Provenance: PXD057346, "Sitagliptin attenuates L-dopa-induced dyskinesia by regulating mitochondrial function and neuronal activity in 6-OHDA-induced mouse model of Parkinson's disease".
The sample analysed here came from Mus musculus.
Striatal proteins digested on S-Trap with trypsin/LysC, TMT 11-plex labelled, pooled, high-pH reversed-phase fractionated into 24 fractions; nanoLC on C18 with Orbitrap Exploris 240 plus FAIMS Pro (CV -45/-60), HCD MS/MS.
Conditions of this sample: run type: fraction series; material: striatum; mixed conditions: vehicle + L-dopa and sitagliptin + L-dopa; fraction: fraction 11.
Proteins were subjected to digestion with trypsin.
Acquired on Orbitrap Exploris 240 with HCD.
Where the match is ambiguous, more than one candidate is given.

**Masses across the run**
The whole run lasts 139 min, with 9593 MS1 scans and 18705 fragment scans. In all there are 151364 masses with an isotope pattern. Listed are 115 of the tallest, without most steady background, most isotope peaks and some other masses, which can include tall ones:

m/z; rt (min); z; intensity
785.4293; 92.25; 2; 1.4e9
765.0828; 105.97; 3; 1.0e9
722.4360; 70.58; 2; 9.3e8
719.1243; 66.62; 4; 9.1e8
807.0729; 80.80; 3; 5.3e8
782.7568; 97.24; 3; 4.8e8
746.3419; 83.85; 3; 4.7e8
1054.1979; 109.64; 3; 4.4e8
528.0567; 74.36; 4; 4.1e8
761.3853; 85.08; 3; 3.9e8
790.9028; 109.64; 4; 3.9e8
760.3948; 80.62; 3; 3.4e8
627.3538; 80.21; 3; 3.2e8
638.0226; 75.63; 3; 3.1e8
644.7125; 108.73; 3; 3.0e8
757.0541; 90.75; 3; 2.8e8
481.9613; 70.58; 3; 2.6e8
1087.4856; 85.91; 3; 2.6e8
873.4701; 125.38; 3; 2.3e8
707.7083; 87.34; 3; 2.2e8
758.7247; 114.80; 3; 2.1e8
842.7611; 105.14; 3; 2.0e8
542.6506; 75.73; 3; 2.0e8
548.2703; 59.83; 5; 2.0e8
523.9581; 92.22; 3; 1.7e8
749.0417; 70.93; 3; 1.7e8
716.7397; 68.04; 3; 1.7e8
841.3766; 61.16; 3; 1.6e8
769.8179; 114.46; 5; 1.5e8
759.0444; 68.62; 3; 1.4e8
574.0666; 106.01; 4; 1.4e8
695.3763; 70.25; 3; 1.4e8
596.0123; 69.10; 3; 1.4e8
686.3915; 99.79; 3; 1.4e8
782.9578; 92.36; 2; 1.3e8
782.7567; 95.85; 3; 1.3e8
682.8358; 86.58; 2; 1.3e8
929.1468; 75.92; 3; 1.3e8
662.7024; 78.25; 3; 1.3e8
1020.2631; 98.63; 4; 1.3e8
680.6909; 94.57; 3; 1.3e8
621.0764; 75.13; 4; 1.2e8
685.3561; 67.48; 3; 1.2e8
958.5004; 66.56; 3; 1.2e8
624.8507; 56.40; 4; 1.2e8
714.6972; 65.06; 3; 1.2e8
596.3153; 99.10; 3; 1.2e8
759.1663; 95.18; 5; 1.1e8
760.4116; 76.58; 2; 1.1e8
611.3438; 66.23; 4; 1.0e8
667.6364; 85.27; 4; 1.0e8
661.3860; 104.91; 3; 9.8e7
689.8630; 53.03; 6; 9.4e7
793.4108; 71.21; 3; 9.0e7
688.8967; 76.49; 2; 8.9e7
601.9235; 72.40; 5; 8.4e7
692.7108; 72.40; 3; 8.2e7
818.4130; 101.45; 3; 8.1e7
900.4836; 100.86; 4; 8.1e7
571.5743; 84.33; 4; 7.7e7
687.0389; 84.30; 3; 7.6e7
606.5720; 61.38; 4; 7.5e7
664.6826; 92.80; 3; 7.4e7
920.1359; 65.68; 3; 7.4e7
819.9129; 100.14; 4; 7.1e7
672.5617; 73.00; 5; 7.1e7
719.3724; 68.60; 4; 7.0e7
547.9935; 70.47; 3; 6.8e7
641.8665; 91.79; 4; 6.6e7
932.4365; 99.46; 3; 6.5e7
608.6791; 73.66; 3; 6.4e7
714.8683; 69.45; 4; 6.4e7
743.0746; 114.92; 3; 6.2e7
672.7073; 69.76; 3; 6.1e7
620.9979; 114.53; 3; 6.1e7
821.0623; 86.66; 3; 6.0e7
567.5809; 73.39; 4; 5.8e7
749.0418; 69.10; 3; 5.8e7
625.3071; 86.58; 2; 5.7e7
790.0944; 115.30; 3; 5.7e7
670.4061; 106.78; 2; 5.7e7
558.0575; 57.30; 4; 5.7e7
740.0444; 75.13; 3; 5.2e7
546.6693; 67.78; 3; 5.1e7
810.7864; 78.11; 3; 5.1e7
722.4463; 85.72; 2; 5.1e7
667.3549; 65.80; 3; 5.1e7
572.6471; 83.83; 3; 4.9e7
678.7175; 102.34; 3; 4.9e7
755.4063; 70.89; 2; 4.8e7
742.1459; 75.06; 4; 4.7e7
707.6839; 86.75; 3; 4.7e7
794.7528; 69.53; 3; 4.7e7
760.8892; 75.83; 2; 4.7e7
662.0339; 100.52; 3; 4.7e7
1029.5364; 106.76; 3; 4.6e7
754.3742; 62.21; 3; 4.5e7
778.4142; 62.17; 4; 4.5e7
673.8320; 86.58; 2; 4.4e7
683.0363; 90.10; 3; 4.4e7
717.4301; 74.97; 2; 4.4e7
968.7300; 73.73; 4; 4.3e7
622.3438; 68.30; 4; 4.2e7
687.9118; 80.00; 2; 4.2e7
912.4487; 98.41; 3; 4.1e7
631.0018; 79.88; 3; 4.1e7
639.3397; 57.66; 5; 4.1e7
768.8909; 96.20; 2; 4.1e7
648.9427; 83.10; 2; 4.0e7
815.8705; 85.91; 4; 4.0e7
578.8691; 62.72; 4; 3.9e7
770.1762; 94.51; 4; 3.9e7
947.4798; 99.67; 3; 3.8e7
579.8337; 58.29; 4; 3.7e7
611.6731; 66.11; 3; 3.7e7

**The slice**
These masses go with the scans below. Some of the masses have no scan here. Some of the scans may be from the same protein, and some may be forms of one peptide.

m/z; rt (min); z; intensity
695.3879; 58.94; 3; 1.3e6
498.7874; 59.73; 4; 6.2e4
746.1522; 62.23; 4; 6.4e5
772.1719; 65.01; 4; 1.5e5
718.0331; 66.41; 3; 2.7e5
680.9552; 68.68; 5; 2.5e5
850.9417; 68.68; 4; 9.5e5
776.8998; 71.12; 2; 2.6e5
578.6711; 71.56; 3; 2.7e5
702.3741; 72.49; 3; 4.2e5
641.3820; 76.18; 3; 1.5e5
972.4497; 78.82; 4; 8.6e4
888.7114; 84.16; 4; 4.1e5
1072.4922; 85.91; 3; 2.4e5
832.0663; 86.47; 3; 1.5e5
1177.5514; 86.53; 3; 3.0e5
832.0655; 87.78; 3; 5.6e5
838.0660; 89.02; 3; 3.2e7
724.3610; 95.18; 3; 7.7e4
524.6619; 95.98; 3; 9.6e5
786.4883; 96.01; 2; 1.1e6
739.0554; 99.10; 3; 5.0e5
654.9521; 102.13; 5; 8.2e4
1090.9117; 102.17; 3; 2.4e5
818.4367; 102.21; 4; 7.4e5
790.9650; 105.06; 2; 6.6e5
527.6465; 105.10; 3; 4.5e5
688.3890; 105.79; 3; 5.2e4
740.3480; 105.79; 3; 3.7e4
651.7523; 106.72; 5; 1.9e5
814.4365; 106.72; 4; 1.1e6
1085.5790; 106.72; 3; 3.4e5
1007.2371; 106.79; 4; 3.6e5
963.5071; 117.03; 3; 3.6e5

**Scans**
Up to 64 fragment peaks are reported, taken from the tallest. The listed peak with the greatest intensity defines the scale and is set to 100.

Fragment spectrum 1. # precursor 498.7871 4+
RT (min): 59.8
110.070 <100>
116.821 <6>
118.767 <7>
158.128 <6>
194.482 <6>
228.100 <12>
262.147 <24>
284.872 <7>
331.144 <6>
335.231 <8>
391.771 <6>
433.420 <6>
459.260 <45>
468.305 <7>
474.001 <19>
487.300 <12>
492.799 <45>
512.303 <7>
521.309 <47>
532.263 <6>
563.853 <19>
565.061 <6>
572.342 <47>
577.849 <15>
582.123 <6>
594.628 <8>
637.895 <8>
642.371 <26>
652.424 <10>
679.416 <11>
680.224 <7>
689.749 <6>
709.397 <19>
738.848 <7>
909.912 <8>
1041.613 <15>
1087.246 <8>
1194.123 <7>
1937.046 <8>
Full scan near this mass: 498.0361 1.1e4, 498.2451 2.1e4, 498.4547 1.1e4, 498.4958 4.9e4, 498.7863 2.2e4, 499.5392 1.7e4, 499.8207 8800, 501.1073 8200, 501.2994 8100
Best candidate: [TMT6plex]-RVLAISDGIEHIGNLR
Confidence in the match: 0.99
Source protein: Sodium- and chloride-dependent GABA transporter 3 (Slc6a11, P31650)
Fragment ions:
110.070 → H immonium
335.231 → b4^2+
391.771 → b5^2+
459.260 → y4
468.305 → b2-NH3
492.799 → b7^2+
512.303 → b8-H2O^2+
521.309 → b8^2+
572.342 → y5
577.849 → b9^2+
642.371 → b10^2+
652.424 → b4-NH3
709.397 → y6
1041.613 → b8

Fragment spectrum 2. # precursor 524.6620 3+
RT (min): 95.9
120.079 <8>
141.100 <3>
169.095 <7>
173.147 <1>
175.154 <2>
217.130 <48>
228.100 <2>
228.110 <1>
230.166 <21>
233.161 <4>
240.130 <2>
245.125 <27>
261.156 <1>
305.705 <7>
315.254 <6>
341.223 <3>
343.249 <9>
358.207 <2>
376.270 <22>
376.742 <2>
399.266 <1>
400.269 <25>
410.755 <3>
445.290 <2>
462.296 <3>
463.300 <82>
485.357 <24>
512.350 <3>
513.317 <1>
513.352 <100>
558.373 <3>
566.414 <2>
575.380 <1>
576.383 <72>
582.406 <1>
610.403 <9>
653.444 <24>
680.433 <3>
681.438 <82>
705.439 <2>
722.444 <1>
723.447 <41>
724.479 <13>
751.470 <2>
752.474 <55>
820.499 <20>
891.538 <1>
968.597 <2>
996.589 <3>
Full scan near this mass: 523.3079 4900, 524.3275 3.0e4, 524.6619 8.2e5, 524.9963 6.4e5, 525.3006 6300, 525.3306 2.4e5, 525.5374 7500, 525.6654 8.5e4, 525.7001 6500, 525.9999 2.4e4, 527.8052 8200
Best candidate: [TMT6plex]-IGLPAAPFLSK[TMT6plex]
Confidence in the match: 0.99
Source protein: Ataxin-1 (Atxn1, P54254)
Fragment ions:
120.079 → F immonium
141.100 → internal PA-CO
169.095 → internal PA
217.130 → internal PF-CO
230.166 → cleaved tag
233.161 → internal FL-CO
240.130 → internal PAA
245.125 → internal PF
261.156 → internal FL
315.254 → a1
343.249 → b1
358.207 → internal PFL
376.270 → y1
400.269 → b2
410.755 → y5^2+
445.290 → y2-H2O
463.300 → y2
485.357 → a3
513.352 → b3
558.373 → y3-H2O
576.383 → y3
582.406 → a4
610.403 → b4
653.444 → a5
681.438 → b5
705.439 → y4-H2O
723.447 → y4
724.479 → a6
752.474 → b6
820.499 → y5
891.538 → y6
968.597 → a8
996.589 → b8

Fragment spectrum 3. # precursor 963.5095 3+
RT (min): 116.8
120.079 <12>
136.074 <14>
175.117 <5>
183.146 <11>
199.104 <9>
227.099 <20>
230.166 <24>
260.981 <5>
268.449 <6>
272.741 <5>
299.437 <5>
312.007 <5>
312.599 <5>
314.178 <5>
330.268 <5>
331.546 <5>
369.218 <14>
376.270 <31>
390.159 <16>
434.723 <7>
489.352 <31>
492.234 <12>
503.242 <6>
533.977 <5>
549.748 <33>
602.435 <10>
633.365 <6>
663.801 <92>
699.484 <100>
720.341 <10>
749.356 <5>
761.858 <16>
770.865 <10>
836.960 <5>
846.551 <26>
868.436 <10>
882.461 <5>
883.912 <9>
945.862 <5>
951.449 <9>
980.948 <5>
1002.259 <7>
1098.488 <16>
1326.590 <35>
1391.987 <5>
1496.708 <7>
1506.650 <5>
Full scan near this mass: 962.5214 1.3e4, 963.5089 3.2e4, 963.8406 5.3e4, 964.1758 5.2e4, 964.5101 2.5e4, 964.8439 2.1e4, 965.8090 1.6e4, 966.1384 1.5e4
Best candidate: [TMT6plex]-RFGYDDDLDLTPEYLFPLLK[TMT6plex]
Confidence in the match: 0.99
Source protein: Mitochondrial Rho GTPase 1 (Rhot1, Q8BG51)
Fragment ions:
120.079 → F immonium
136.074 → Y immonium
199.104 → internal TP
227.099 → internal PE
230.166 → cleaved tag
376.270 → y1
390.159 → internal PEY
434.723 → b5^2+
489.352 → y2
492.234 → b6^2+
503.242 → internal PEYL
549.748 → b7^2+
602.435 → y3
663.801 → b9^2+
699.484 → y4
720.341 → b10^2+
761.858 → b11-H2O^2+
770.865 → b11^2+
846.551 → y5
868.436 → b5
883.912 → b13^2+
1098.488 → b7
1326.590 → b9

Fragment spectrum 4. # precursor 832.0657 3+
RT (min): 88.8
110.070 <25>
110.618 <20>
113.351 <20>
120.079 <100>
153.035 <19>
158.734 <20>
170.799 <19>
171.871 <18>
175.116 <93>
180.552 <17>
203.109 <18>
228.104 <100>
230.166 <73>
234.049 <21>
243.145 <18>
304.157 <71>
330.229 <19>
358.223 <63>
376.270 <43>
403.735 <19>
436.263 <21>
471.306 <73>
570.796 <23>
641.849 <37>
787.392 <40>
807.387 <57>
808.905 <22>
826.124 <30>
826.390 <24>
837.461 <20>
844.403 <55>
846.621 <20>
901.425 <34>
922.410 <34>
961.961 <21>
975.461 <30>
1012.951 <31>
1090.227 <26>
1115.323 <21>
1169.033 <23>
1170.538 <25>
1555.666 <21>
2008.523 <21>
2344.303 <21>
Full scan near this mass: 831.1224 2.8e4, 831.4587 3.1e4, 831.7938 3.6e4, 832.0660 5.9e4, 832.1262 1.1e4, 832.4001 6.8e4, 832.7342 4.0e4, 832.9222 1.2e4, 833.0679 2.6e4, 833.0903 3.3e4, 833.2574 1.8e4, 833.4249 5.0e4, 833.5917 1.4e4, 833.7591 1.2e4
Best candidate: [TMT6plex]-QLPFRGD[Dehydrated]DGIFDDNFIEER
Confidence in the match: 0.40
Other contenders: [TMT6plex]-QLPFRGDD[Dehydrated]GIFDDNFIEER, probability 0.40; none of these, probability 0.20
The doubt is over which residue is modified.
Source protein: Sorting nexin 3 (Snx3, D3Z6Z0)
Fragment ions under the best match:
120.079 → F immonium
175.116 → y1
230.166 → cleaved tag
304.157 → y2
330.229 → a1
358.223 → b1
436.263 → b5^2+
471.306 → b2
570.796 → b8^2+
807.387 → y6
826.390 → parent-NH3^3+
844.403 → b13^2+
901.425 → b14^2+
922.410 → y7

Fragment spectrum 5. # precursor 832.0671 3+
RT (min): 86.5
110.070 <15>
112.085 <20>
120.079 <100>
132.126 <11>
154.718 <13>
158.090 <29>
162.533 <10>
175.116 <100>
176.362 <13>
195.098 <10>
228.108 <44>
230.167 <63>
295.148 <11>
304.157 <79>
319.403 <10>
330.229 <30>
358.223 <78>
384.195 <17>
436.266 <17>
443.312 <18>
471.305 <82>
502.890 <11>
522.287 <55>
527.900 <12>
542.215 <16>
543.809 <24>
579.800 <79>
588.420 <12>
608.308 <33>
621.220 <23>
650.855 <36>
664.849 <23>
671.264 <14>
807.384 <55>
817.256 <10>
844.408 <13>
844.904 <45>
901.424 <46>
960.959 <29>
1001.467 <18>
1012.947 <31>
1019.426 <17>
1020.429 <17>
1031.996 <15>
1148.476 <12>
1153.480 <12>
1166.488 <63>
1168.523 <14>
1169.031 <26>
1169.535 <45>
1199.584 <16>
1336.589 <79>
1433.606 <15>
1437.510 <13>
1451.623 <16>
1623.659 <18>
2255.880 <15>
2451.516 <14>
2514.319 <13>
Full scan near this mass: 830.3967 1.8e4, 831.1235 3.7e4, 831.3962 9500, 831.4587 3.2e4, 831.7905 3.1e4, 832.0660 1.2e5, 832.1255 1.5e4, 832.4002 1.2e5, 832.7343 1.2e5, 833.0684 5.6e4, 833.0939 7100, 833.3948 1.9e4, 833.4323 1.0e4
Best candidate: [TMT6plex]-QLPFRGDDGIFD[Dehydrated]DNFIEER
Confidence in the match: 0.45
Other contenders: [TMT6plex]-QLPFRGDDGIFDD[Dehydrated]NFIEER, probability 0.45
The doubt is over which residue is modified.
Source protein: Sorting nexin 3 (Snx3, D3Z6Z0)
Fragment ions under the best match:
112.085 → R-NH3 immonium
120.079 → F immonium
158.090 → y1-NH3
175.116 → y1
230.167 → cleaved tag
304.157 → y2
330.229 → a1
358.223 → b1
436.266 → b5^2+
443.312 → a2
471.305 → b2
522.287 → b7^2+
579.800 → b8^2+
608.308 → b9^2+
664.849 → b10^2+
807.384 → y6
844.408 → b13^2+
901.424 → b14^2+
1019.426 → y8
1020.429 → y8 M+1
1148.476 → y9-H2O
1166.488 → y9
1336.589 → y11
1433.606 → y12-H2O
1451.623 → y12
1623.659 → y14

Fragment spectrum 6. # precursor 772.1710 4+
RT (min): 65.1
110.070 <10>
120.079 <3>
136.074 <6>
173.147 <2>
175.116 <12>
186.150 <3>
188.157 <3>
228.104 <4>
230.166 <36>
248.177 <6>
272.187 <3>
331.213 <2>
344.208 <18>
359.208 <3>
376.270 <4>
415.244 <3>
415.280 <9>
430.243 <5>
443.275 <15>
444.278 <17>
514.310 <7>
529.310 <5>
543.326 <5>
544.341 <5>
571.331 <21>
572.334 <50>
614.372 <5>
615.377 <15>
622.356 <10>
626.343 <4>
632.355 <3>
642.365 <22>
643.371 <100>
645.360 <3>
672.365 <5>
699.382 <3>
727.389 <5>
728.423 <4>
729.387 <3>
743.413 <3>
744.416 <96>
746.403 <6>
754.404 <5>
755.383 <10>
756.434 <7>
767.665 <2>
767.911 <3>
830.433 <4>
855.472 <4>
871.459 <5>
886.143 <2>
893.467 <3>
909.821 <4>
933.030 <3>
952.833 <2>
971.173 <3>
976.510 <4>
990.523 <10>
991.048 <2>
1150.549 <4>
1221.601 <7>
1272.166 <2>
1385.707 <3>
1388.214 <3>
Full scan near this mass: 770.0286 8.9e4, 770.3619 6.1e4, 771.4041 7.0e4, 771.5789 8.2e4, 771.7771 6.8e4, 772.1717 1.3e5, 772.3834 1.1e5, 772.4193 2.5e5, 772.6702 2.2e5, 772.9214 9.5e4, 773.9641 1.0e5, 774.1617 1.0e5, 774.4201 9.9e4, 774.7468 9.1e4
Best candidate: [TMT6plex]-EAIEGTYIDK[TMT6plex]K[TMT6plex]C[Carbamidomethyl]PFTGNVSIR
Confidence in the match: 0.99
Source protein: Small ribosomal subunit protein uS17 (Rps11, P62281)
Fragment ions:
120.079 → F immonium
136.074 → Y immonium
175.116 → y1
230.166 → cleaved tag
331.213 → a1
359.208 → b1
430.243 → b2
543.326 → b3
622.356 → y12^3+
645.360 → y6
672.365 → b4
699.382 → b12^3+
729.387 → b5
746.403 → y7
754.404 → y11^2+
767.665 → parent-H2O^4+
767.911 → parent-NH3^4+
830.433 → b6
871.459 → b17^3+
886.143 → y19^3+
893.467 → y8
909.821 → y20^3+
933.030 → y12^2+
990.523 → y9
1150.549 → y10
1221.601 → b9
1272.166 → y18^2+

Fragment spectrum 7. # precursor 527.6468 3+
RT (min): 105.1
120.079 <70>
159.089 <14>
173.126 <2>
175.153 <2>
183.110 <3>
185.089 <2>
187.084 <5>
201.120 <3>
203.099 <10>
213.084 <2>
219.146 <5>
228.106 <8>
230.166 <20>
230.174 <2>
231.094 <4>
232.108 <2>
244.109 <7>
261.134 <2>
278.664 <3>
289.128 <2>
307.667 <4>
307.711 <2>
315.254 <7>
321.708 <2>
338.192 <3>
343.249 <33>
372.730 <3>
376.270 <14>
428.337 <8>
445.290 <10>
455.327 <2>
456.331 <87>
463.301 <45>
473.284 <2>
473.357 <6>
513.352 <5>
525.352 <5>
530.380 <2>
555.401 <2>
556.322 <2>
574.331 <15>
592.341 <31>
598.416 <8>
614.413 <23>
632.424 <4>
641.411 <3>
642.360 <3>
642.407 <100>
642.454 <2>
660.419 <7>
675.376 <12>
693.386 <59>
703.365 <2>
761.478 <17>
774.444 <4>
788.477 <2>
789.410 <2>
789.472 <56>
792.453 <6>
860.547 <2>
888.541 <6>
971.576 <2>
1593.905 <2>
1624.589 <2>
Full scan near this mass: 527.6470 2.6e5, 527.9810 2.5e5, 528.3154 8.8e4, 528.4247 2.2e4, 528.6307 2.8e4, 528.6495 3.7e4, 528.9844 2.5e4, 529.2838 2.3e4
Best candidate: [TMT6plex]-LLWFVTESK[TMT6plex]
Confidence in the match: 0.99
Source protein: Disco interacting protein 2 homolog C (Dip2c, E9PWR4)
Fragment ions:
120.079 → F immonium
159.089 → W immonium
173.126 → internal VT-CO
183.110 → internal VT-H2O
201.120 → internal VT
203.099 → internal TE-CO
213.084 → internal TE-H2O
230.166 → cleaved tag
231.094 → internal TE
315.254 → a1
338.192 → y4-H2O^2+
343.249 → b1
376.270 → y1
428.337 → a2
445.290 → y2-H2O
456.331 → b2
463.301 → y2
574.331 → y3-H2O
592.341 → y3
614.413 → a3
642.407 → b3
675.376 → y4-H2O
693.386 → y4
761.478 → a4
774.444 → y5-H2O
789.472 → b4
792.453 → y5
860.547 → a5
888.541 → b5
971.576 → b6-H2O

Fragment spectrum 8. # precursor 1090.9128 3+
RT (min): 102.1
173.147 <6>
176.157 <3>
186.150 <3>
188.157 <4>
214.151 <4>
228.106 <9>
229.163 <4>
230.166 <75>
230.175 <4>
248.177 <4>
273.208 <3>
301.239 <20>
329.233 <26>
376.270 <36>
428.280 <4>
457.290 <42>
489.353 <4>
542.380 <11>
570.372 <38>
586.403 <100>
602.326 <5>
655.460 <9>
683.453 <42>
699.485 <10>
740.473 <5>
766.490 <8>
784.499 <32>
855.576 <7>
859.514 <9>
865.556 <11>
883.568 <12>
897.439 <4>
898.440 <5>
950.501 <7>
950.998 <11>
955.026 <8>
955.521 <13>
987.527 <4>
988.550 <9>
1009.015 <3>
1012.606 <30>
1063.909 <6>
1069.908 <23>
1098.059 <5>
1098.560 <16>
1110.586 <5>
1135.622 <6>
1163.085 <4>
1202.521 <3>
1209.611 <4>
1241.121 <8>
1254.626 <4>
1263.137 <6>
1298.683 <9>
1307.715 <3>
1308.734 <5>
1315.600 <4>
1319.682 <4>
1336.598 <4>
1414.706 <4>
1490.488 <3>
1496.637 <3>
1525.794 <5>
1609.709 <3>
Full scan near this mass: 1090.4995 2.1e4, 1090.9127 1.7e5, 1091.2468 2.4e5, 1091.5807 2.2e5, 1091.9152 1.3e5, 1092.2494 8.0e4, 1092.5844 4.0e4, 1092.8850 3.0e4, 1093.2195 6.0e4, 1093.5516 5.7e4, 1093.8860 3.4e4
Best candidate: [TMT6plex]-VQLLTVEPM[Oxidation]DK[TMT6plex]EDYFEC[Carbamidomethyl]IPLK[TMT6plex]
Confidence in the match: 0.99
Source protein: Calmin (Clmn, Q8C5W0)
Fragment ions:
230.166 → cleaved tag
301.239 → a1
329.233 → b1
376.270 → y1
457.290 → b2
489.353 → y2
542.380 → a3
570.372 → b3
586.403 → y3
602.326 → internal DK[TMT6plex]E
655.460 → a4
683.453 → b4
699.485 → y4
766.490 → b5-H2O
784.499 → b5
855.576 → a6
859.514 → y5
865.556 → b6-H2O
883.568 → b6
950.501 → y11^2+
950.998 → y11^2+ M+1
988.550 → y6
1012.606 → b7
1135.622 → y7
1298.683 → y8
1307.715 → b10-CH4SO

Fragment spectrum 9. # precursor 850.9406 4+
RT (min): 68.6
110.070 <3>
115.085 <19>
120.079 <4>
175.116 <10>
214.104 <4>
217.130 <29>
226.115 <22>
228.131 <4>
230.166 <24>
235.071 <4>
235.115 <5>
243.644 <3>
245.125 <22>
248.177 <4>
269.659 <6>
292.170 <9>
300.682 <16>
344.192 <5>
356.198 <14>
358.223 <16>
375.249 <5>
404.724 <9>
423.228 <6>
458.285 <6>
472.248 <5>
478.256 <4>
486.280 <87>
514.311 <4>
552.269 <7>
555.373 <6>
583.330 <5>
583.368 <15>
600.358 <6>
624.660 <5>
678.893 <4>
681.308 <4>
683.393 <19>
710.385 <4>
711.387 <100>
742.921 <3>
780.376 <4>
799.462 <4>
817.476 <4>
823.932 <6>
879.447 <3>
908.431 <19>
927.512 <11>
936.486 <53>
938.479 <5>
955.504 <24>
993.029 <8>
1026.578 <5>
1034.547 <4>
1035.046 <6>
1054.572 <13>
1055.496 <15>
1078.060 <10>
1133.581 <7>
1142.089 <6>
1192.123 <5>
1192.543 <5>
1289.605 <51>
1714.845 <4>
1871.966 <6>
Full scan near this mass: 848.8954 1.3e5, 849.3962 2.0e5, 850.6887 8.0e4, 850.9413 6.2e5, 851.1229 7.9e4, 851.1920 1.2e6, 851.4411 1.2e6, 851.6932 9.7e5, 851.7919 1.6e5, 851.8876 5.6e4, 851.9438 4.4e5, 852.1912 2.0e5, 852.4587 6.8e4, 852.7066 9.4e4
Best candidate: [TMT6plex]-QQPQPFVQSM[Oxidation]LPQK[TMT6plex]PHFGAVEETFR
Confidence in the match: 0.99
Source protein: Hydroxysteroid dehydrogenase-like protein 2 (Hsdl2, Q2TPA8)
Fragment ions:
110.070 → H immonium
120.079 → F immonium
175.116 → y1
217.130 → internal PF-CO
226.115 → internal QP
228.131 → internal VQ
230.166 → cleaved tag
235.071 → internal SM[Oxidation]
235.115 → internal PH
245.125 → internal PF
344.192 → internal PFV
358.223 → b1
423.228 → y3
458.285 → a2
472.248 → internal QPFV
486.280 → b2
552.269 → y4
583.330 → b3
583.368 → internal PQK[TMT6plex]
624.660 → y14^3+
681.308 → y5
683.393 → a4
711.387 → b4
780.376 → y6
817.476 → internal PQK[TMT6plex]PH
823.932 → y12^2+
879.447 → y13-NH3^2+
908.431 → y8
927.512 → a6
936.486 → y14^2+
938.479 → b6-NH3
955.504 → b6
993.029 → y15^2+
1026.578 → a7
1054.572 → b7
1055.496 → y9
1289.605 → y11
1871.966 → y14

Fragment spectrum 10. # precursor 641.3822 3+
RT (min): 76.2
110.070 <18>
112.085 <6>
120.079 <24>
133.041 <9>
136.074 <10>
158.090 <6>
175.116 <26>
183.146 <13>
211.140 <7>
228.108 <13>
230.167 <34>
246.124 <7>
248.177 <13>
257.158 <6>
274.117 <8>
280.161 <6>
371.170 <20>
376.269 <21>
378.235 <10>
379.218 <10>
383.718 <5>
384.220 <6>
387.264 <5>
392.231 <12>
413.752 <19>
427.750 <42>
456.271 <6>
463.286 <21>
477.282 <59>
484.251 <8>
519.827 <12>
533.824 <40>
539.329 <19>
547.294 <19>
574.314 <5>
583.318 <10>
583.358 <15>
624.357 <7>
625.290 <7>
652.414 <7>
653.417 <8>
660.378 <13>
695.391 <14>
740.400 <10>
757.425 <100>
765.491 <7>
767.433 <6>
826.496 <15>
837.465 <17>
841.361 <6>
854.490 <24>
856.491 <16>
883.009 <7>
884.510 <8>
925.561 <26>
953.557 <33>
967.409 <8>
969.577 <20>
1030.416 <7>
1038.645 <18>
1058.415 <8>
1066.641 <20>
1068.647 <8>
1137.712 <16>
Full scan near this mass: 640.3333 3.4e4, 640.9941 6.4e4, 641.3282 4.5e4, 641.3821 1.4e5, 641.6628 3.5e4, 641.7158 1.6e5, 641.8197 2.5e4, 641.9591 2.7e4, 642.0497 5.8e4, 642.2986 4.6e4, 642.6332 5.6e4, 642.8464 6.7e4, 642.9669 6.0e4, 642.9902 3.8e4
Best candidate: [TMT6plex]-SRPAAAAVLVPLC[Carbamidomethyl]LVR
Confidence in the match: 0.99
Source protein: Mitochondrial coenzyme A diphosphatase NUDT8 (Nudt8, Q9CR24)
Fragment ions:
112.085 → R-NH3 immonium
133.041 → C(cam) immonium
158.090 → y1-NH3
175.116 → y1
183.146 → internal PL-CO
211.140 → internal PL
230.167 → cleaved tag
246.124 → internal LC[Carbamidomethyl]-CO
257.158 → y2-NH3
274.117 → internal LC[Carbamidomethyl]
371.170 → internal PLC[Carbamidomethyl]
379.218 → y6^2+
383.718 → b6-NH3^2+
387.264 → y3
392.231 → b6^2+
427.750 → b7^2+
456.271 → b2-NH3
477.282 → b8^2+
484.251 → internal PLC[Carbamidomethyl]L
533.824 → b9^2+
547.294 → y4
583.318 → internal PLC[Carbamidomethyl]LV
583.358 → b10^2+
624.357 → b4-NH3
660.378 → y5
695.391 → b5-NH3
740.400 → y6-NH3
757.425 → y6
826.496 → a7
837.465 → b7-NH3
854.490 → b7
856.491 → y7
925.561 → a8
953.557 → b8
969.577 → y8
1038.645 → a9
1066.641 → b9
1068.647 → y9

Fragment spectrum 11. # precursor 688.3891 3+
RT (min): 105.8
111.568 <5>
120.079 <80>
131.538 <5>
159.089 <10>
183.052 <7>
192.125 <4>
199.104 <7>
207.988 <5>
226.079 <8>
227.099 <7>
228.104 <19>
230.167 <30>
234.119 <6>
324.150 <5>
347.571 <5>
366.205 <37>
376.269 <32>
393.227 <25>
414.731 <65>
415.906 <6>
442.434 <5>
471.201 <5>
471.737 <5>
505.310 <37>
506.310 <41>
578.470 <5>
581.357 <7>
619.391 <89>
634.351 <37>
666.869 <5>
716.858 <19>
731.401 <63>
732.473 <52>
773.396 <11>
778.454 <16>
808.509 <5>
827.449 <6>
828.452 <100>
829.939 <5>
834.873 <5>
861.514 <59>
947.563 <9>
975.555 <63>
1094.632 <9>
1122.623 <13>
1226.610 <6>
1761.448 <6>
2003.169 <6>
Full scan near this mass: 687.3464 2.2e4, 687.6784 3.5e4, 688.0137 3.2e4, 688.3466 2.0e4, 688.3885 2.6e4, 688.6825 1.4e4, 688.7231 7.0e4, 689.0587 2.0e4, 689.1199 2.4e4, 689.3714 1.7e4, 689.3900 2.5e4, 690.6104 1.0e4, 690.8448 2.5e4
Best candidate: [TMT6plex]-YLIIENFIPPEEK[TMT6plex]
Confidence in the match: 0.99
Source protein: Kinesin-like protein KIF3C (Kif3c, O35066)
Fragment ions:
120.079 → F immonium
199.104 → internal PE-CO
227.099 → internal PE
230.167 → cleaved tag
324.150 → internal PPE
366.205 → y4^2+
376.269 → y1
393.227 → b1
414.731 → y5^2+
505.310 → y2
506.310 → b2
619.391 → b3
634.351 → y3
731.401 → y4
732.473 → b4
827.449 → y12-NH3^2+
828.452 → y5
861.514 → b5
947.563 → a6
975.555 → b6
1094.632 → a7
1122.623 → b7

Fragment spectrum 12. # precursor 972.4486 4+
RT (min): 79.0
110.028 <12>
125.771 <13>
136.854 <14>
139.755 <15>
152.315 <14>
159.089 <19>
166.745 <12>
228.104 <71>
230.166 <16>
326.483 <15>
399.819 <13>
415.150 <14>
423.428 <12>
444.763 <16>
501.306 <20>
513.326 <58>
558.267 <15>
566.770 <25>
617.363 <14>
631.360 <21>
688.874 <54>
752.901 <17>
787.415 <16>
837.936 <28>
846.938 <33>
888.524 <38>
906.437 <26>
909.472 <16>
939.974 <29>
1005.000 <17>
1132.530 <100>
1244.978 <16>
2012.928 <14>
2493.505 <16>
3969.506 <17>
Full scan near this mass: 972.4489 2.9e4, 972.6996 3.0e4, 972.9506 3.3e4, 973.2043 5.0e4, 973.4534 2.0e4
Best candidate: [TMT6plex]-WK[TMT6plex]DLPYDQSTWEEDEM[Oxidation]NIPEYDDHK[TMT6plex]
Confidence in the match: 0.90
Source protein: Chromodomain helicase DNA binding protein 3 (Chd3, B1AR17)
Fragment ions:
159.089 → W immonium
230.166 → cleaved tag
444.763 → b3^2+
501.306 → b4^2+
513.326 → y2
566.770 → y7^2+
631.360 → b6^2+
688.874 → b7^2+
752.901 → b8^2+
787.415 → b9-H2O^2+
837.936 → b10-H2O^2+
846.938 → b10^2+
888.524 → b3
906.437 → y5
939.974 → b11^2+
1132.530 → y7

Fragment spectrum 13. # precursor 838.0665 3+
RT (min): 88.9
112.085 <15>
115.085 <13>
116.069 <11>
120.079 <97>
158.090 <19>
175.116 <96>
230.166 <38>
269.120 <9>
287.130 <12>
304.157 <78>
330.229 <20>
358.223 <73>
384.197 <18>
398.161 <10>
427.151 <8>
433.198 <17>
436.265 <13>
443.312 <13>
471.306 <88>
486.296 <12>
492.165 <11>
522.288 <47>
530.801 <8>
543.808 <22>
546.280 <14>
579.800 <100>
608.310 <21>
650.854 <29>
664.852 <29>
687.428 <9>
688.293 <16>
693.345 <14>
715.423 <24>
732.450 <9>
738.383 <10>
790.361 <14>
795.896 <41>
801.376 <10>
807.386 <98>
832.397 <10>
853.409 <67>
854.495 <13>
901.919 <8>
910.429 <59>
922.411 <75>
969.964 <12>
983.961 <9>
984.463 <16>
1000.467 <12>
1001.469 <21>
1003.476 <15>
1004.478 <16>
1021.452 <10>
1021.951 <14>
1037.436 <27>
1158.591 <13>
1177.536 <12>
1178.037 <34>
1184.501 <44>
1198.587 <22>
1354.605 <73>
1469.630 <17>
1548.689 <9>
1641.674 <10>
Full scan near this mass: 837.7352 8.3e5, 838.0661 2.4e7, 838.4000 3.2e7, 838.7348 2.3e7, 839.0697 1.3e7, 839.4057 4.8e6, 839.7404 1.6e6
Best candidate: [TMT6plex]-QLPFRGDDGIFDDNFIEER
Confidence in the match: 0.99
Source protein: Sorting nexin 3 (Snx3, D3Z6Z0)
Fragment ions:
112.085 → R-NH3 immonium
120.079 → F immonium
158.090 → y1-NH3
175.116 → y1
230.166 → cleaved tag
287.130 → y2-NH3
304.157 → y2
330.229 → a1
358.223 → b1
433.198 → y3
436.265 → b5^2+
443.312 → a2
471.306 → b2
492.165 → internal FDDN
522.288 → b7^2+
546.280 → y4
579.800 → b8^2+
608.310 → b9^2+
664.852 → b10^2+
687.428 → a4
688.293 → internal PFRGDD
693.345 → y5
715.423 → b4
738.383 → b11^2+
790.361 → y6-NH3
795.896 → b12^2+
807.386 → y6
832.397 → parent-NH3^3+
853.409 → b13^2+
854.495 → b5-NH3
901.919 → b14-NH3^2+
910.429 → b14^2+
922.411 → y7
983.961 → b15^2+
984.463 → b15^2+ M+1
1021.452 → y17^2+
1021.951 → y17^2+ M+1
1037.436 → y8
1158.591 → b8
1184.501 → y9
1198.587 → b9-NH3
1354.605 → y11
1469.630 → y12
1641.674 → y14

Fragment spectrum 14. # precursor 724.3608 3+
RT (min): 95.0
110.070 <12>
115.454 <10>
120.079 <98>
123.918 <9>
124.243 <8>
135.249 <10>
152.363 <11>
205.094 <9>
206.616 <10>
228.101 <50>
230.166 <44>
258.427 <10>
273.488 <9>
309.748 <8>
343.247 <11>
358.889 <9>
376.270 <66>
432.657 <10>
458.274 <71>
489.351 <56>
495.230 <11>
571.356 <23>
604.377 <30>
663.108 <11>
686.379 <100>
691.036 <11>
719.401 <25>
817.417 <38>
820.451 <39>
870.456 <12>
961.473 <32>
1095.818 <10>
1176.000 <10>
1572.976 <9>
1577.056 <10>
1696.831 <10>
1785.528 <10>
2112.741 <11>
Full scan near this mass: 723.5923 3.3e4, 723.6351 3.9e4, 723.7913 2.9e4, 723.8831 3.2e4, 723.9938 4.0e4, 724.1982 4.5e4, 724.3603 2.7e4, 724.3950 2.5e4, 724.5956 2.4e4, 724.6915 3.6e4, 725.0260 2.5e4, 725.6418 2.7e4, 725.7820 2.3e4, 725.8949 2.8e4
Best candidate: [TMT6plex]-IDIN[Deamidated]MSGFNETDDLK[TMT6plex]
Confidence in the match: 0.99
Source protein: Plastin-3 (Pls3, Q99K51)
Fragment ions:
120.079 → F immonium
205.094 → internal GF
230.166 → cleaved tag
343.247 → b1
376.270 → y1
458.274 → b2
489.351 → y2
571.356 → b3
604.377 → y3
686.379 → b4
719.401 → y4
817.417 → b5
820.451 → y5
961.473 → b7

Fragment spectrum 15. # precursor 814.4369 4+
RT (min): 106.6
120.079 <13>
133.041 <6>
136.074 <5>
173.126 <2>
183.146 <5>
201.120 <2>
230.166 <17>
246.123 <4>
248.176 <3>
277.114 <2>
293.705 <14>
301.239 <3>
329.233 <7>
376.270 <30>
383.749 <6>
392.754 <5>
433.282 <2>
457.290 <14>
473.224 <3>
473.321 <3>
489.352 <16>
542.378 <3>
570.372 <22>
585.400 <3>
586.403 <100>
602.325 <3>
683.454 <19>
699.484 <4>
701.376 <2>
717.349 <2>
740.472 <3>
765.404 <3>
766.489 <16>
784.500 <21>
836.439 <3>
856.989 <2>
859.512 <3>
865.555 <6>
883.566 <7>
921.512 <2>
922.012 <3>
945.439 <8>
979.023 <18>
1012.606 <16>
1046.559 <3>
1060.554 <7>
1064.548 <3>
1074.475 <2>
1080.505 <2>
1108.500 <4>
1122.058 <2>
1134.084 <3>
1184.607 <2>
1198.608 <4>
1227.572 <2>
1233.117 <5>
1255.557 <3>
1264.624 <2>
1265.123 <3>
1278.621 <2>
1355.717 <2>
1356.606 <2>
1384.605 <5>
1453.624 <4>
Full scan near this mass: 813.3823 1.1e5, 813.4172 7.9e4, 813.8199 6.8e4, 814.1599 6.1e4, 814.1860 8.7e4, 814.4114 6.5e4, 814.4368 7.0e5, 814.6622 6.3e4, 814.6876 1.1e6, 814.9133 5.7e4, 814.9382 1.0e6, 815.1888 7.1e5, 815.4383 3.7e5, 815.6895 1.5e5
Compared with scan 8, this peptide measures about 16.00 Da lighter. Recurring here: that scan's b5, b6, b7, y1, y2, y3, y4 and y5.
Best candidate: [TMT6plex]-VQLLTVEPMDK[TMT6plex]EDYFEC[Carbamidomethyl]IPLK[TMT6plex]
Confidence in the match: 0.99
Source protein: Calmin (Clmn, Q8C5W0)
Fragment ions:
120.079 → F immonium
133.041 → C(cam) immonium
136.074 → Y immonium
173.126 → internal TV-CO
201.120 → internal TV
230.166 → cleaved tag
277.114 → internal FE
293.705 → y3^2+
301.239 → a1
329.233 → b1
376.270 → y1
457.290 → b2
489.352 → y2
542.378 → a3
570.372 → b3
586.403 → y3
602.325 → internal DK[TMT6plex]E
683.454 → b4
699.484 → y4
701.376 → internal PMDK[TMT6plex]
717.349 → internal DK[TMT6plex]ED
766.489 → b5-H2O
784.500 → b5
856.989 → b11^2+
859.512 → y5
865.555 → b6-H2O
883.566 → b6
921.512 → b12^2+
922.012 → b12^2+ M+1
945.439 → internal PMDK[TMT6plex]ED
979.023 → b13^2+
1012.606 → b7
1060.554 → b14^2+
1122.058 → y14^2+
1134.084 → b15^2+
1198.608 → b16^2+
1278.621 → b17^2+
1355.717 → b10

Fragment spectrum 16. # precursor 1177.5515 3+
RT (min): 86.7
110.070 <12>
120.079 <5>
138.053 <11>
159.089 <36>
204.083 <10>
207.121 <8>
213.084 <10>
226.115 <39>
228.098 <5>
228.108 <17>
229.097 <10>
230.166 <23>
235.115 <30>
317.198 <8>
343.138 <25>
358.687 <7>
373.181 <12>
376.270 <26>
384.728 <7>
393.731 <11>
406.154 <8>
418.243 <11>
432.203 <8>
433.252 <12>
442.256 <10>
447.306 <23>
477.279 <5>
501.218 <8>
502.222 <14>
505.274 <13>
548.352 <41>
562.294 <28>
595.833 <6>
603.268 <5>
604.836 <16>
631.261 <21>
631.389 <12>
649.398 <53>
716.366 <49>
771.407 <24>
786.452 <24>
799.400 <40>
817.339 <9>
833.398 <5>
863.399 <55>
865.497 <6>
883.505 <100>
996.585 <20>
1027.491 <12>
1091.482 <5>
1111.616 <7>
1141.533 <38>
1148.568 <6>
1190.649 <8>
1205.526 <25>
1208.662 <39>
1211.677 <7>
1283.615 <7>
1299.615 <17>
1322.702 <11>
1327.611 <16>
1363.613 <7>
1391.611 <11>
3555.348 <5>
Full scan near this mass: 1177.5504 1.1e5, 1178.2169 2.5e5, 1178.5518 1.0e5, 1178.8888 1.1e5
Best candidate: no confident match

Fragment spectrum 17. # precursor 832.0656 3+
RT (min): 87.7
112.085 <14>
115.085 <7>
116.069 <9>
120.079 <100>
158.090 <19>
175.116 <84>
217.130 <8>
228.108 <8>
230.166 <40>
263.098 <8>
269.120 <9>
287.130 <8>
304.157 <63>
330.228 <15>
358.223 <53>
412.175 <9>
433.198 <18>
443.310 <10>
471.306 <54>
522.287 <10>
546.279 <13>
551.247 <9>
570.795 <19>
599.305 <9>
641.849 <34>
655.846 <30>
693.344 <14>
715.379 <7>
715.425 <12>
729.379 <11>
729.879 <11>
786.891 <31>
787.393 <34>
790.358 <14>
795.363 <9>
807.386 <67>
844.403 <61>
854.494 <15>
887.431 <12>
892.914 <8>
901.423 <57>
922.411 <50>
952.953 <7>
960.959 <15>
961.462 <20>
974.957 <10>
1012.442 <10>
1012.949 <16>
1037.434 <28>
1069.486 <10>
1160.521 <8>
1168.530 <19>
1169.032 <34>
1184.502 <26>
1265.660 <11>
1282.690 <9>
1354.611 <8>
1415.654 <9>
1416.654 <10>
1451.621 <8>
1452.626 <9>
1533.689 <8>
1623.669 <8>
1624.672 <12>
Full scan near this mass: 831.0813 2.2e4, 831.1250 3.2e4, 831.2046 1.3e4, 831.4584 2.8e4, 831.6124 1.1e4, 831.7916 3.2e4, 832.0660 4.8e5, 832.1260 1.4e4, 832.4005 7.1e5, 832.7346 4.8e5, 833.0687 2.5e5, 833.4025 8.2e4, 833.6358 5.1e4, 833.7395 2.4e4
Against scan 13, this peptide measures about 18.00 Da lighter. Recurring here: scan 13's y3, y4, y5, y6, y7, y8, y9 and y11. Moved by the same mass, divided by the ion's charge: scan 13's b8^2+ to 570.795, b9^2+ to 599.305, b10^2+ to 655.846, b11^2+ to 729.379, b12^2+ to 786.891.
Best candidate: [TMT6plex]-QLPFRGDD[Dehydrated]GIFDDNFIEER
Confidence in the match: 0.85
Other contenders: none of these, probability 0.15
Source protein: Sorting nexin 3 (Snx3, D3Z6Z0)
Fragment ions:
112.085 → R-NH3 immonium
120.079 → F immonium
158.090 → y1-NH3
175.116 → y1
230.166 → cleaved tag
263.098 → internal FD
287.130 → y2-NH3
304.157 → y2
330.228 → a1
358.223 → b1
433.198 → y3
443.310 → a2
471.306 → b2
522.287 → b7^2+
546.279 → y4
570.795 → b8^2+
599.305 → b9^2+
655.846 → b10^2+
693.344 → y5
715.425 → b4
729.379 → b11^2+
729.879 → b11^2+ M+1
786.891 → b12^2+
787.393 → b12^2+ M+1
790.358 → y6-NH3
807.386 → y6
844.403 → b13^2+
854.494 → b5-NH3
892.914 → b14-NH3^2+
901.423 → b14^2+
922.411 → y7
974.957 → b15^2+
1012.442 → y17^2+
1012.949 → y17^2+ M+1
1037.434 → y8
1184.502 → y9
1354.611 → y11
1451.621 → y12
1452.626 → y12 M+1
1623.669 → y14
1624.672 → y14 M+1

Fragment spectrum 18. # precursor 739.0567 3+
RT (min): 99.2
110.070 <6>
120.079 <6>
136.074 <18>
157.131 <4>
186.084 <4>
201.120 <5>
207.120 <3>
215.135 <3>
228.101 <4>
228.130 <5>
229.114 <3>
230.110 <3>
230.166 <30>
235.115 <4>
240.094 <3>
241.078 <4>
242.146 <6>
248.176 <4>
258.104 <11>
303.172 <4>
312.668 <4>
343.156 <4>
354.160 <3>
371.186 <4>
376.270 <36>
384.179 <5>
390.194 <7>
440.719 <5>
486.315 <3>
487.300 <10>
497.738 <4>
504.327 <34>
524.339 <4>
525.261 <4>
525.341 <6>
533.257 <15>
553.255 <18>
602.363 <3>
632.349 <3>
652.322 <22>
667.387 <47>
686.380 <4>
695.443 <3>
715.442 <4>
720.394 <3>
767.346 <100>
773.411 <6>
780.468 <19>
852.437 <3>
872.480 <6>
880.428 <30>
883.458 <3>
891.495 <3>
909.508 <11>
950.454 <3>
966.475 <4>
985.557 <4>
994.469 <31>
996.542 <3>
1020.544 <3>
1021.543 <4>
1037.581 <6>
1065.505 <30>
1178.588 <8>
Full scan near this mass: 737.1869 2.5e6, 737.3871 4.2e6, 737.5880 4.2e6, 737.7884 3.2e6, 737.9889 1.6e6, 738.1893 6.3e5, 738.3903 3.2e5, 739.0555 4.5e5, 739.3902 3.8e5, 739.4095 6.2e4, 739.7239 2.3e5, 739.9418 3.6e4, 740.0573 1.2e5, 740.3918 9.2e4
Best candidate: [TMT6plex]-C[Carbamidomethyl]YVDINALQELYQK[TMT6plex]
Confidence in the match: 0.99
Source protein: Tetratricopeptide repeat protein 39C (Ttc39c, Q8VE09)
Fragment ions:
136.074 → Y immonium
186.084 → internal NA
201.120 → internal DI-CO
228.130 → internal IN
229.114 → internal DI
230.110 → internal QE-CO
230.166 → cleaved tag
240.094 → internal QE-H2O
242.146 → internal LQ
258.104 → internal QE
343.156 → internal DIN
371.186 → internal LQE
376.270 → y1
390.194 → b1
486.315 → y2-H2O
487.300 → y2-NH3
504.327 → y2
525.261 → a2
553.255 → b2
652.322 → b3
667.387 → y3
767.346 → b4
773.411 → y11-H2O^2+
780.468 → y4
852.437 → a5
880.428 → b5
891.495 → y5-H2O
909.508 → y5
966.475 → a6
994.469 → b6
1020.544 → y6-NH3
1021.543 → y6-NH3 M+1
1065.505 → b7
1178.588 → b8

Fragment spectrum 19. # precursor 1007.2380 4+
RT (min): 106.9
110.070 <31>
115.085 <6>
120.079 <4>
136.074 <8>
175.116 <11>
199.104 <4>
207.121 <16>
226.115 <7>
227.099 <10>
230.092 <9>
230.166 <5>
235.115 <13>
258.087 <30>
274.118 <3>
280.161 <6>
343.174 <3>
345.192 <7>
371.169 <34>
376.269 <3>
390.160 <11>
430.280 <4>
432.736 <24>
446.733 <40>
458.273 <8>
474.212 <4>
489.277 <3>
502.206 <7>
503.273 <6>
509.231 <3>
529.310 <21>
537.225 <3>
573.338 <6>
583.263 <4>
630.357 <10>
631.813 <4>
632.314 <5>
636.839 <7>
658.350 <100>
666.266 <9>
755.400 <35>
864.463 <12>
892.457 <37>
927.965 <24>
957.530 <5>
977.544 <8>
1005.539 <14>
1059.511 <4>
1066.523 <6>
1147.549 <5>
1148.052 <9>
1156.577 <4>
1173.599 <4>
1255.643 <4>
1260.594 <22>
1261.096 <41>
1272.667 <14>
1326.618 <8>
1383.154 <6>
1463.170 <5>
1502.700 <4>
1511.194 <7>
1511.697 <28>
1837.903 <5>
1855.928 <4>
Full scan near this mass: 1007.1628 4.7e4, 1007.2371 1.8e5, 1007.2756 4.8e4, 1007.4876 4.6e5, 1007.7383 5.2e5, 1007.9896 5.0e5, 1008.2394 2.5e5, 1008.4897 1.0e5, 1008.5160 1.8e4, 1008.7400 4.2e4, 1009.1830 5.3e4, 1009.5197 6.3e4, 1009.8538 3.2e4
Best candidate: [TMT6plex]-DIAEPHIPC[Carbamidomethyl]LMPEYFEPQIEDVSEAALEERIR
Confidence in the match: 0.99
Source protein: Small ribosomal subunit protein mS39 (Ptcd3, Q14C51)
Fragment ions:
110.070 → H immonium
120.079 → F immonium
136.074 → Y immonium
175.116 → y1
199.104 → internal EP-CO
207.121 → internal PH-CO
226.115 → internal PQ
227.099 → internal EP
230.092 → internal PC[Carbamidomethyl]-CO
230.166 → cleaved tag
235.115 → internal PH
258.087 → internal PC[Carbamidomethyl]
274.118 → internal C[Carbamidomethyl]L
345.192 → b1
371.169 → internal IPC[Carbamidomethyl]
390.160 → internal PEY
430.280 → a2
446.733 → b6^2+
458.273 → b2
502.206 → internal PC[Carbamidomethyl]LM
503.273 → b7^2+
529.310 → b3
537.225 → internal PEYF
573.338 → y4
583.263 → internal PQIED
630.357 → a4
631.813 → b9^2+
632.314 → b9^2+ M+1
636.839 → y11^2+
658.350 → b4
666.266 → internal PEYFE
755.400 → b5
864.463 → a6
892.457 → b6
927.965 → y16^2+
957.530 → y8
977.544 → a7
1005.539 → b7
1147.549 → y19^2+
1148.052 → y19^2+ M+1
1156.577 → y10-NH3
1173.599 → y10
1255.643 → y11-NH3
1260.594 → y21^2+
1261.096 → y21^2+ M+1
1272.667 → y11
1511.194 → y25^2+
1837.903 → y16-NH3

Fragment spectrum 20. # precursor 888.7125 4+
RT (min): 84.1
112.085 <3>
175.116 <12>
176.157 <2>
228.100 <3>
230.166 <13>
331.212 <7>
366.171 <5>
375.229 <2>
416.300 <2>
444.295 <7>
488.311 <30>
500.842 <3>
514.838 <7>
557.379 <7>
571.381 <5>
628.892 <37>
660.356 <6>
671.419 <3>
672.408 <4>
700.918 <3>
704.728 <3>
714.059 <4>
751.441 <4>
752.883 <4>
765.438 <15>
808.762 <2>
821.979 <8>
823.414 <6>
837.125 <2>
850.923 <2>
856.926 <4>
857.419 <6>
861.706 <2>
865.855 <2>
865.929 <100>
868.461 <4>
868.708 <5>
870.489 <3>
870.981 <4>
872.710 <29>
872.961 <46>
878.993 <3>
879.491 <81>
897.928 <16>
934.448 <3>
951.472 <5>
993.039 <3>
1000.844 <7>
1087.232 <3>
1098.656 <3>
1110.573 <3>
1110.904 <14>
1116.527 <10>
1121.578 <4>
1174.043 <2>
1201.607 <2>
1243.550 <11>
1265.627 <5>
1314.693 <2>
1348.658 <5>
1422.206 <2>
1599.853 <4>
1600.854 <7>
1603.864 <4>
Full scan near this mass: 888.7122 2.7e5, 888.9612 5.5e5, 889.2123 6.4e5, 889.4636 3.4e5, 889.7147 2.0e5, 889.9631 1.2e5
Best candidate: [TMT6plex]-TILNK[TMT6plex]IDSGELDPERM[Oxidation]GSGIQYGDISLR
Confidence in the match: 0.99
Source protein: Ras-related protein Rab-4B (Rab4b, Q91ZR1)
Fragment ions:
112.085 → R-NH3 immonium
175.116 → y1
230.166 → cleaved tag
331.212 → b1
375.229 → y3
416.300 → a2
444.295 → b2
488.311 → y4
514.838 → b5^2+
557.379 → b3
571.381 → b6^2+
628.892 → b7^2+
660.356 → y6
671.419 → b4
672.408 → b8^2+
700.918 → b9^2+
714.059 → b15^3+
765.438 → b10^2+
821.979 → b11^2+
823.414 → y7
865.929 → y16-CH4SO^2+
870.489 → b12-H2O^2+
870.981 → b12-NH3^2+
872.710 → parent-CH4SO^4+
872.961 → parent-CH4SO^4+ M+1
879.491 → b12^2+
897.928 → y16^2+
934.448 → y8-NH3
951.472 → y8
1121.578 → y10
1265.627 → y12
1348.658 → y13-CH4SO

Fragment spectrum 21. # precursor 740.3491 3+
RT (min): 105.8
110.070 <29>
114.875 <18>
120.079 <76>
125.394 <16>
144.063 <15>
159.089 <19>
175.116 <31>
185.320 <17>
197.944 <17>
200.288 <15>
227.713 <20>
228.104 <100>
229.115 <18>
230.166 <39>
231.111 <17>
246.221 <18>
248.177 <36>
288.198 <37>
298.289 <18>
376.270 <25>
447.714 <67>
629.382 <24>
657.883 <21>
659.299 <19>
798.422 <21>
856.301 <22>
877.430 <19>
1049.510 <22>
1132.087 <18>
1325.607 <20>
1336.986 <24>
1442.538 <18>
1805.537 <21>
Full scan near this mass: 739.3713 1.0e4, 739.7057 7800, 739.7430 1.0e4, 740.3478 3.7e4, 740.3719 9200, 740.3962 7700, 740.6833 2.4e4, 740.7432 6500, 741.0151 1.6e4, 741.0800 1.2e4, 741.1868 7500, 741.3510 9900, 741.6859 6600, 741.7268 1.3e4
Best candidate: [TMT6plex]-DRFMDEFFEQVEEIR
Confidence in the match: 0.90
Source protein: Syntaxin-1A (Stx1a, O35526)
Fragment ions:
120.079 → F immonium
175.116 → y1
230.166 → cleaved tag
288.198 → y2
447.714 → b5^2+
659.299 → b8^2+
1049.510 → y8
1325.607 → y10

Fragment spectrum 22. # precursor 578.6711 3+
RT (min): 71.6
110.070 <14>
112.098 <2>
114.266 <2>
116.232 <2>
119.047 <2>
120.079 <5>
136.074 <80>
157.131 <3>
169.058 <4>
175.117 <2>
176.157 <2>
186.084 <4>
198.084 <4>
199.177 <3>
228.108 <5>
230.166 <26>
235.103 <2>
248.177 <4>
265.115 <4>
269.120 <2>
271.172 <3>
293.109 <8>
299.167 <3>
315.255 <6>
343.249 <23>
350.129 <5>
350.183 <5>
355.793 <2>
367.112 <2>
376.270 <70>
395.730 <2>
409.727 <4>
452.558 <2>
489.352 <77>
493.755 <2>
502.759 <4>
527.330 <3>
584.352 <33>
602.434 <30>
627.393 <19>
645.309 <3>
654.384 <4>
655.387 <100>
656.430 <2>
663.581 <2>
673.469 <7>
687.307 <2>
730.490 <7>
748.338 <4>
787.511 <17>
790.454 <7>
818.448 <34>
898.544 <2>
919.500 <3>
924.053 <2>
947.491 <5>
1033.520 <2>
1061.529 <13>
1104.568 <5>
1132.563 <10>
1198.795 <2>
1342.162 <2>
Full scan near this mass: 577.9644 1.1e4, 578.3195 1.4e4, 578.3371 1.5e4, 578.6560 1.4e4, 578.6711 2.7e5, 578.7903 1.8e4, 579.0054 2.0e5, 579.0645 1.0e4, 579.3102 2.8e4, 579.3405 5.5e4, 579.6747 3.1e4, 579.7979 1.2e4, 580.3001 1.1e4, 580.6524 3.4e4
Best candidate: [TMT6plex]-LPSGAYEGGALIK[TMT6plex]
Confidence in the match: 0.99
Source protein: Chromodomain helicase DNA binding protein 3 (Chd3, B1AR17)
Fragment ions:
136.074 → Y immonium
186.084 → internal GGA
230.166 → cleaved tag
235.103 → internal AY
265.115 → internal YE-CO
293.109 → internal YE
299.167 → internal GGAL
315.255 → a1
343.249 → b1
350.129 → internal YEG
376.270 → y1
489.352 → y2
527.330 → b3
584.352 → b4
602.434 → y3
627.393 → a5
655.387 → b5
673.469 → y4
730.490 → y5
787.511 → y6
790.454 → a6
818.448 → b6
898.544 → y7-H2O
919.500 → a7
947.491 → b7
1061.529 → b9
1104.568 → a10
1132.563 → b10

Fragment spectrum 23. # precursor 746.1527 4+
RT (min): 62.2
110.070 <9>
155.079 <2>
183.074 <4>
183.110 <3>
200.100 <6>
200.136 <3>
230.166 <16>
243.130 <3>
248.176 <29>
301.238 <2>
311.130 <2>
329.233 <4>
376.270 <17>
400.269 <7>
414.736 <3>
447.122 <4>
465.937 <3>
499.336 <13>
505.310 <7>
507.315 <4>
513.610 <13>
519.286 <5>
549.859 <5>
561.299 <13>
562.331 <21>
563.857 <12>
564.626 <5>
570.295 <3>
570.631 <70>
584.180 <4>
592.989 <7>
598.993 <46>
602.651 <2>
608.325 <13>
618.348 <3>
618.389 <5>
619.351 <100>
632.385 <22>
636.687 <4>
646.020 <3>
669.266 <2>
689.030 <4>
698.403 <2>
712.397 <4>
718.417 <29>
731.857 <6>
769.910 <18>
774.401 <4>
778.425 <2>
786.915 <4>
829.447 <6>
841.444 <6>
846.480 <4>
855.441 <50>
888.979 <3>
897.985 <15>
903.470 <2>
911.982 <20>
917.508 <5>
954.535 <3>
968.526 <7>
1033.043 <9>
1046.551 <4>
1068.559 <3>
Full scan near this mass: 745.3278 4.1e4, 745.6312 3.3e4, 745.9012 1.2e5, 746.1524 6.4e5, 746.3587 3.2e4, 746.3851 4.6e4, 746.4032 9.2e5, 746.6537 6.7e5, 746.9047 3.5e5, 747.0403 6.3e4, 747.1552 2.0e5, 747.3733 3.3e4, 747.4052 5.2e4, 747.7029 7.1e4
Best candidate: [TMT6plex]-VEDLK[TMT6plex]TEDFIQSAEISNDLK[TMT6plex]
Confidence in the match: 0.55
Other contenders: none of these, probability 0.45
Source protein: Ataxin-1 (Atxn1, P54254), if the peptide is right
Fragment ions:
301.238 → a1
329.233 → b1
376.270 → y1
563.857 → b6-H2O^2+
718.417 → y4
888.979 → b11^2+

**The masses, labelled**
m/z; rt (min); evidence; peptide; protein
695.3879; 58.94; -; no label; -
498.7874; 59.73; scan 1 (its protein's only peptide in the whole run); [TMT6plex]-RVLAISDGIEHIGNLR; Slc6a11 (rests on one peptide)
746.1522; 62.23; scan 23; [TMT6plex]-VEDLK[TMT6plex]TEDFIQSAEISNDLK[TMT6plex] (uncertain); Atxn1, if the peptide is right
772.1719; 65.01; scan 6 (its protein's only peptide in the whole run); [TMT6plex]-EAIEGTYIDK[TMT6plex]K[TMT6plex]C[Carbamidomethyl]PFTGNVSIR; Rps11 (rests on one peptide)
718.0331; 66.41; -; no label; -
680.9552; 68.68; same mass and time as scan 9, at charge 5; [TMT6plex]-QQPQPFVQSM[Oxidation]LPQK[TMT6plex]PHFGAVEETFR; Hsdl2
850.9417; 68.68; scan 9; [TMT6plex]-QQPQPFVQSM[Oxidation]LPQK[TMT6plex]PHFGAVEETFR; Hsdl2
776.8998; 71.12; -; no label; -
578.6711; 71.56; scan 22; [TMT6plex]-LPSGAYEGGALIK[TMT6plex]; Chd3
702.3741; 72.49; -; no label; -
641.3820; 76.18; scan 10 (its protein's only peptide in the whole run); [TMT6plex]-SRPAAAAVLVPLC[Carbamidomethyl]LVR; Nudt8 (rests on one peptide)
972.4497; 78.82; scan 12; [TMT6plex]-WK[TMT6plex]DLPYDQSTWEEDEM[Oxidation]NIPEYDDHK[TMT6plex]; Chd3
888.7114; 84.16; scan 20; [TMT6plex]-TILNK[TMT6plex]IDSGELDPERM[Oxidation]GSGIQYGDISLR; Rab4b
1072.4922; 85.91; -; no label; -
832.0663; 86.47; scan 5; [TMT6plex]-QLPFRGDDGIFD[Dehydrated]DNFIEER (site uncertain); Snx3
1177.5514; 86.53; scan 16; no label; -
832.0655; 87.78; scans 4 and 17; [TMT6plex]-QLPFRGDD[Dehydrated]GIFDDNFIEER; Snx3
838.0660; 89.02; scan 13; [TMT6plex]-QLPFRGDDGIFDDNFIEER; Snx3
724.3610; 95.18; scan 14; [TMT6plex]-IDIN[Deamidated]MSGFNETDDLK[TMT6plex]; Pls3
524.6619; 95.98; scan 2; [TMT6plex]-IGLPAAPFLSK[TMT6plex]; Atxn1
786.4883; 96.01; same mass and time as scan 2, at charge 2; [TMT6plex]-IGLPAAPFLSK[TMT6plex]; Atxn1
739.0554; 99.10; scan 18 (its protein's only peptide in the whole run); [TMT6plex]-C[Carbamidomethyl]YVDINALQELYQK[TMT6plex]; Ttc39c (rests on one peptide)
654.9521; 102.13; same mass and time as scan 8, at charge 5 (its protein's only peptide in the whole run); [TMT6plex]-VQLLTVEPM[Oxidation]DK[TMT6plex]EDYFEC[Carbamidomethyl]IPLK[TMT6plex]; Clmn (rests on one peptide)
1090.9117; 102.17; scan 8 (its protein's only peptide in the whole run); [TMT6plex]-VQLLTVEPM[Oxidation]DK[TMT6plex]EDYFEC[Carbamidomethyl]IPLK[TMT6plex]; Clmn (rests on one peptide)
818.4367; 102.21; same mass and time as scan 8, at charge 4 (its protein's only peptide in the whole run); [TMT6plex]-VQLLTVEPM[Oxidation]DK[TMT6plex]EDYFEC[Carbamidomethyl]IPLK[TMT6plex]; Clmn (rests on one peptide)
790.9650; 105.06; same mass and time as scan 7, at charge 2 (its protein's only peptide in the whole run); [TMT6plex]-LLWFVTESK[TMT6plex]; Dip2c (rests on one peptide)
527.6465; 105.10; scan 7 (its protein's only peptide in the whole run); [TMT6plex]-LLWFVTESK[TMT6plex]; Dip2c (rests on one peptide)
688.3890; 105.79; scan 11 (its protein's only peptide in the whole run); [TMT6plex]-YLIIENFIPPEEK[TMT6plex]; Kif3c (rests on one peptide)
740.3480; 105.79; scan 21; [TMT6plex]-DRFMDEFFEQVEEIR; Stx1a
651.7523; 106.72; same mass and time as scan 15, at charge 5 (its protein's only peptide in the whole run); [TMT6plex]-VQLLTVEPMDK[TMT6plex]EDYFEC[Carbamidomethyl]IPLK[TMT6plex]; Clmn (rests on one peptide)
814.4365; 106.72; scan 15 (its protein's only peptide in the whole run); [TMT6plex]-VQLLTVEPMDK[TMT6plex]EDYFEC[Carbamidomethyl]IPLK[TMT6plex]; Clmn (rests on one peptide)
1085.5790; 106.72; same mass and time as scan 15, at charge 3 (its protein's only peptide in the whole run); [TMT6plex]-VQLLTVEPMDK[TMT6plex]EDYFEC[Carbamidomethyl]IPLK[TMT6plex]; Clmn (rests on one peptide)
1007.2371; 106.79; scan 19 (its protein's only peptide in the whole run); [TMT6plex]-DIAEPHIPC[Carbamidomethyl]LMPEYFEPQIEDVSEAALEERIR; Ptcd3 (rests on one peptide)
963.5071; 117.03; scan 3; [TMT6plex]-RFGYDDDLDLTPEYLFPLLK[TMT6plex]; Rhot1

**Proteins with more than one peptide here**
- Scans 12 and 22: 2 peptides of Chromodomain helicase DNA binding protein 3 (Chd3, B1AR17). These scans cover residues 705-729 and 1097-1109 of its 2055 residues.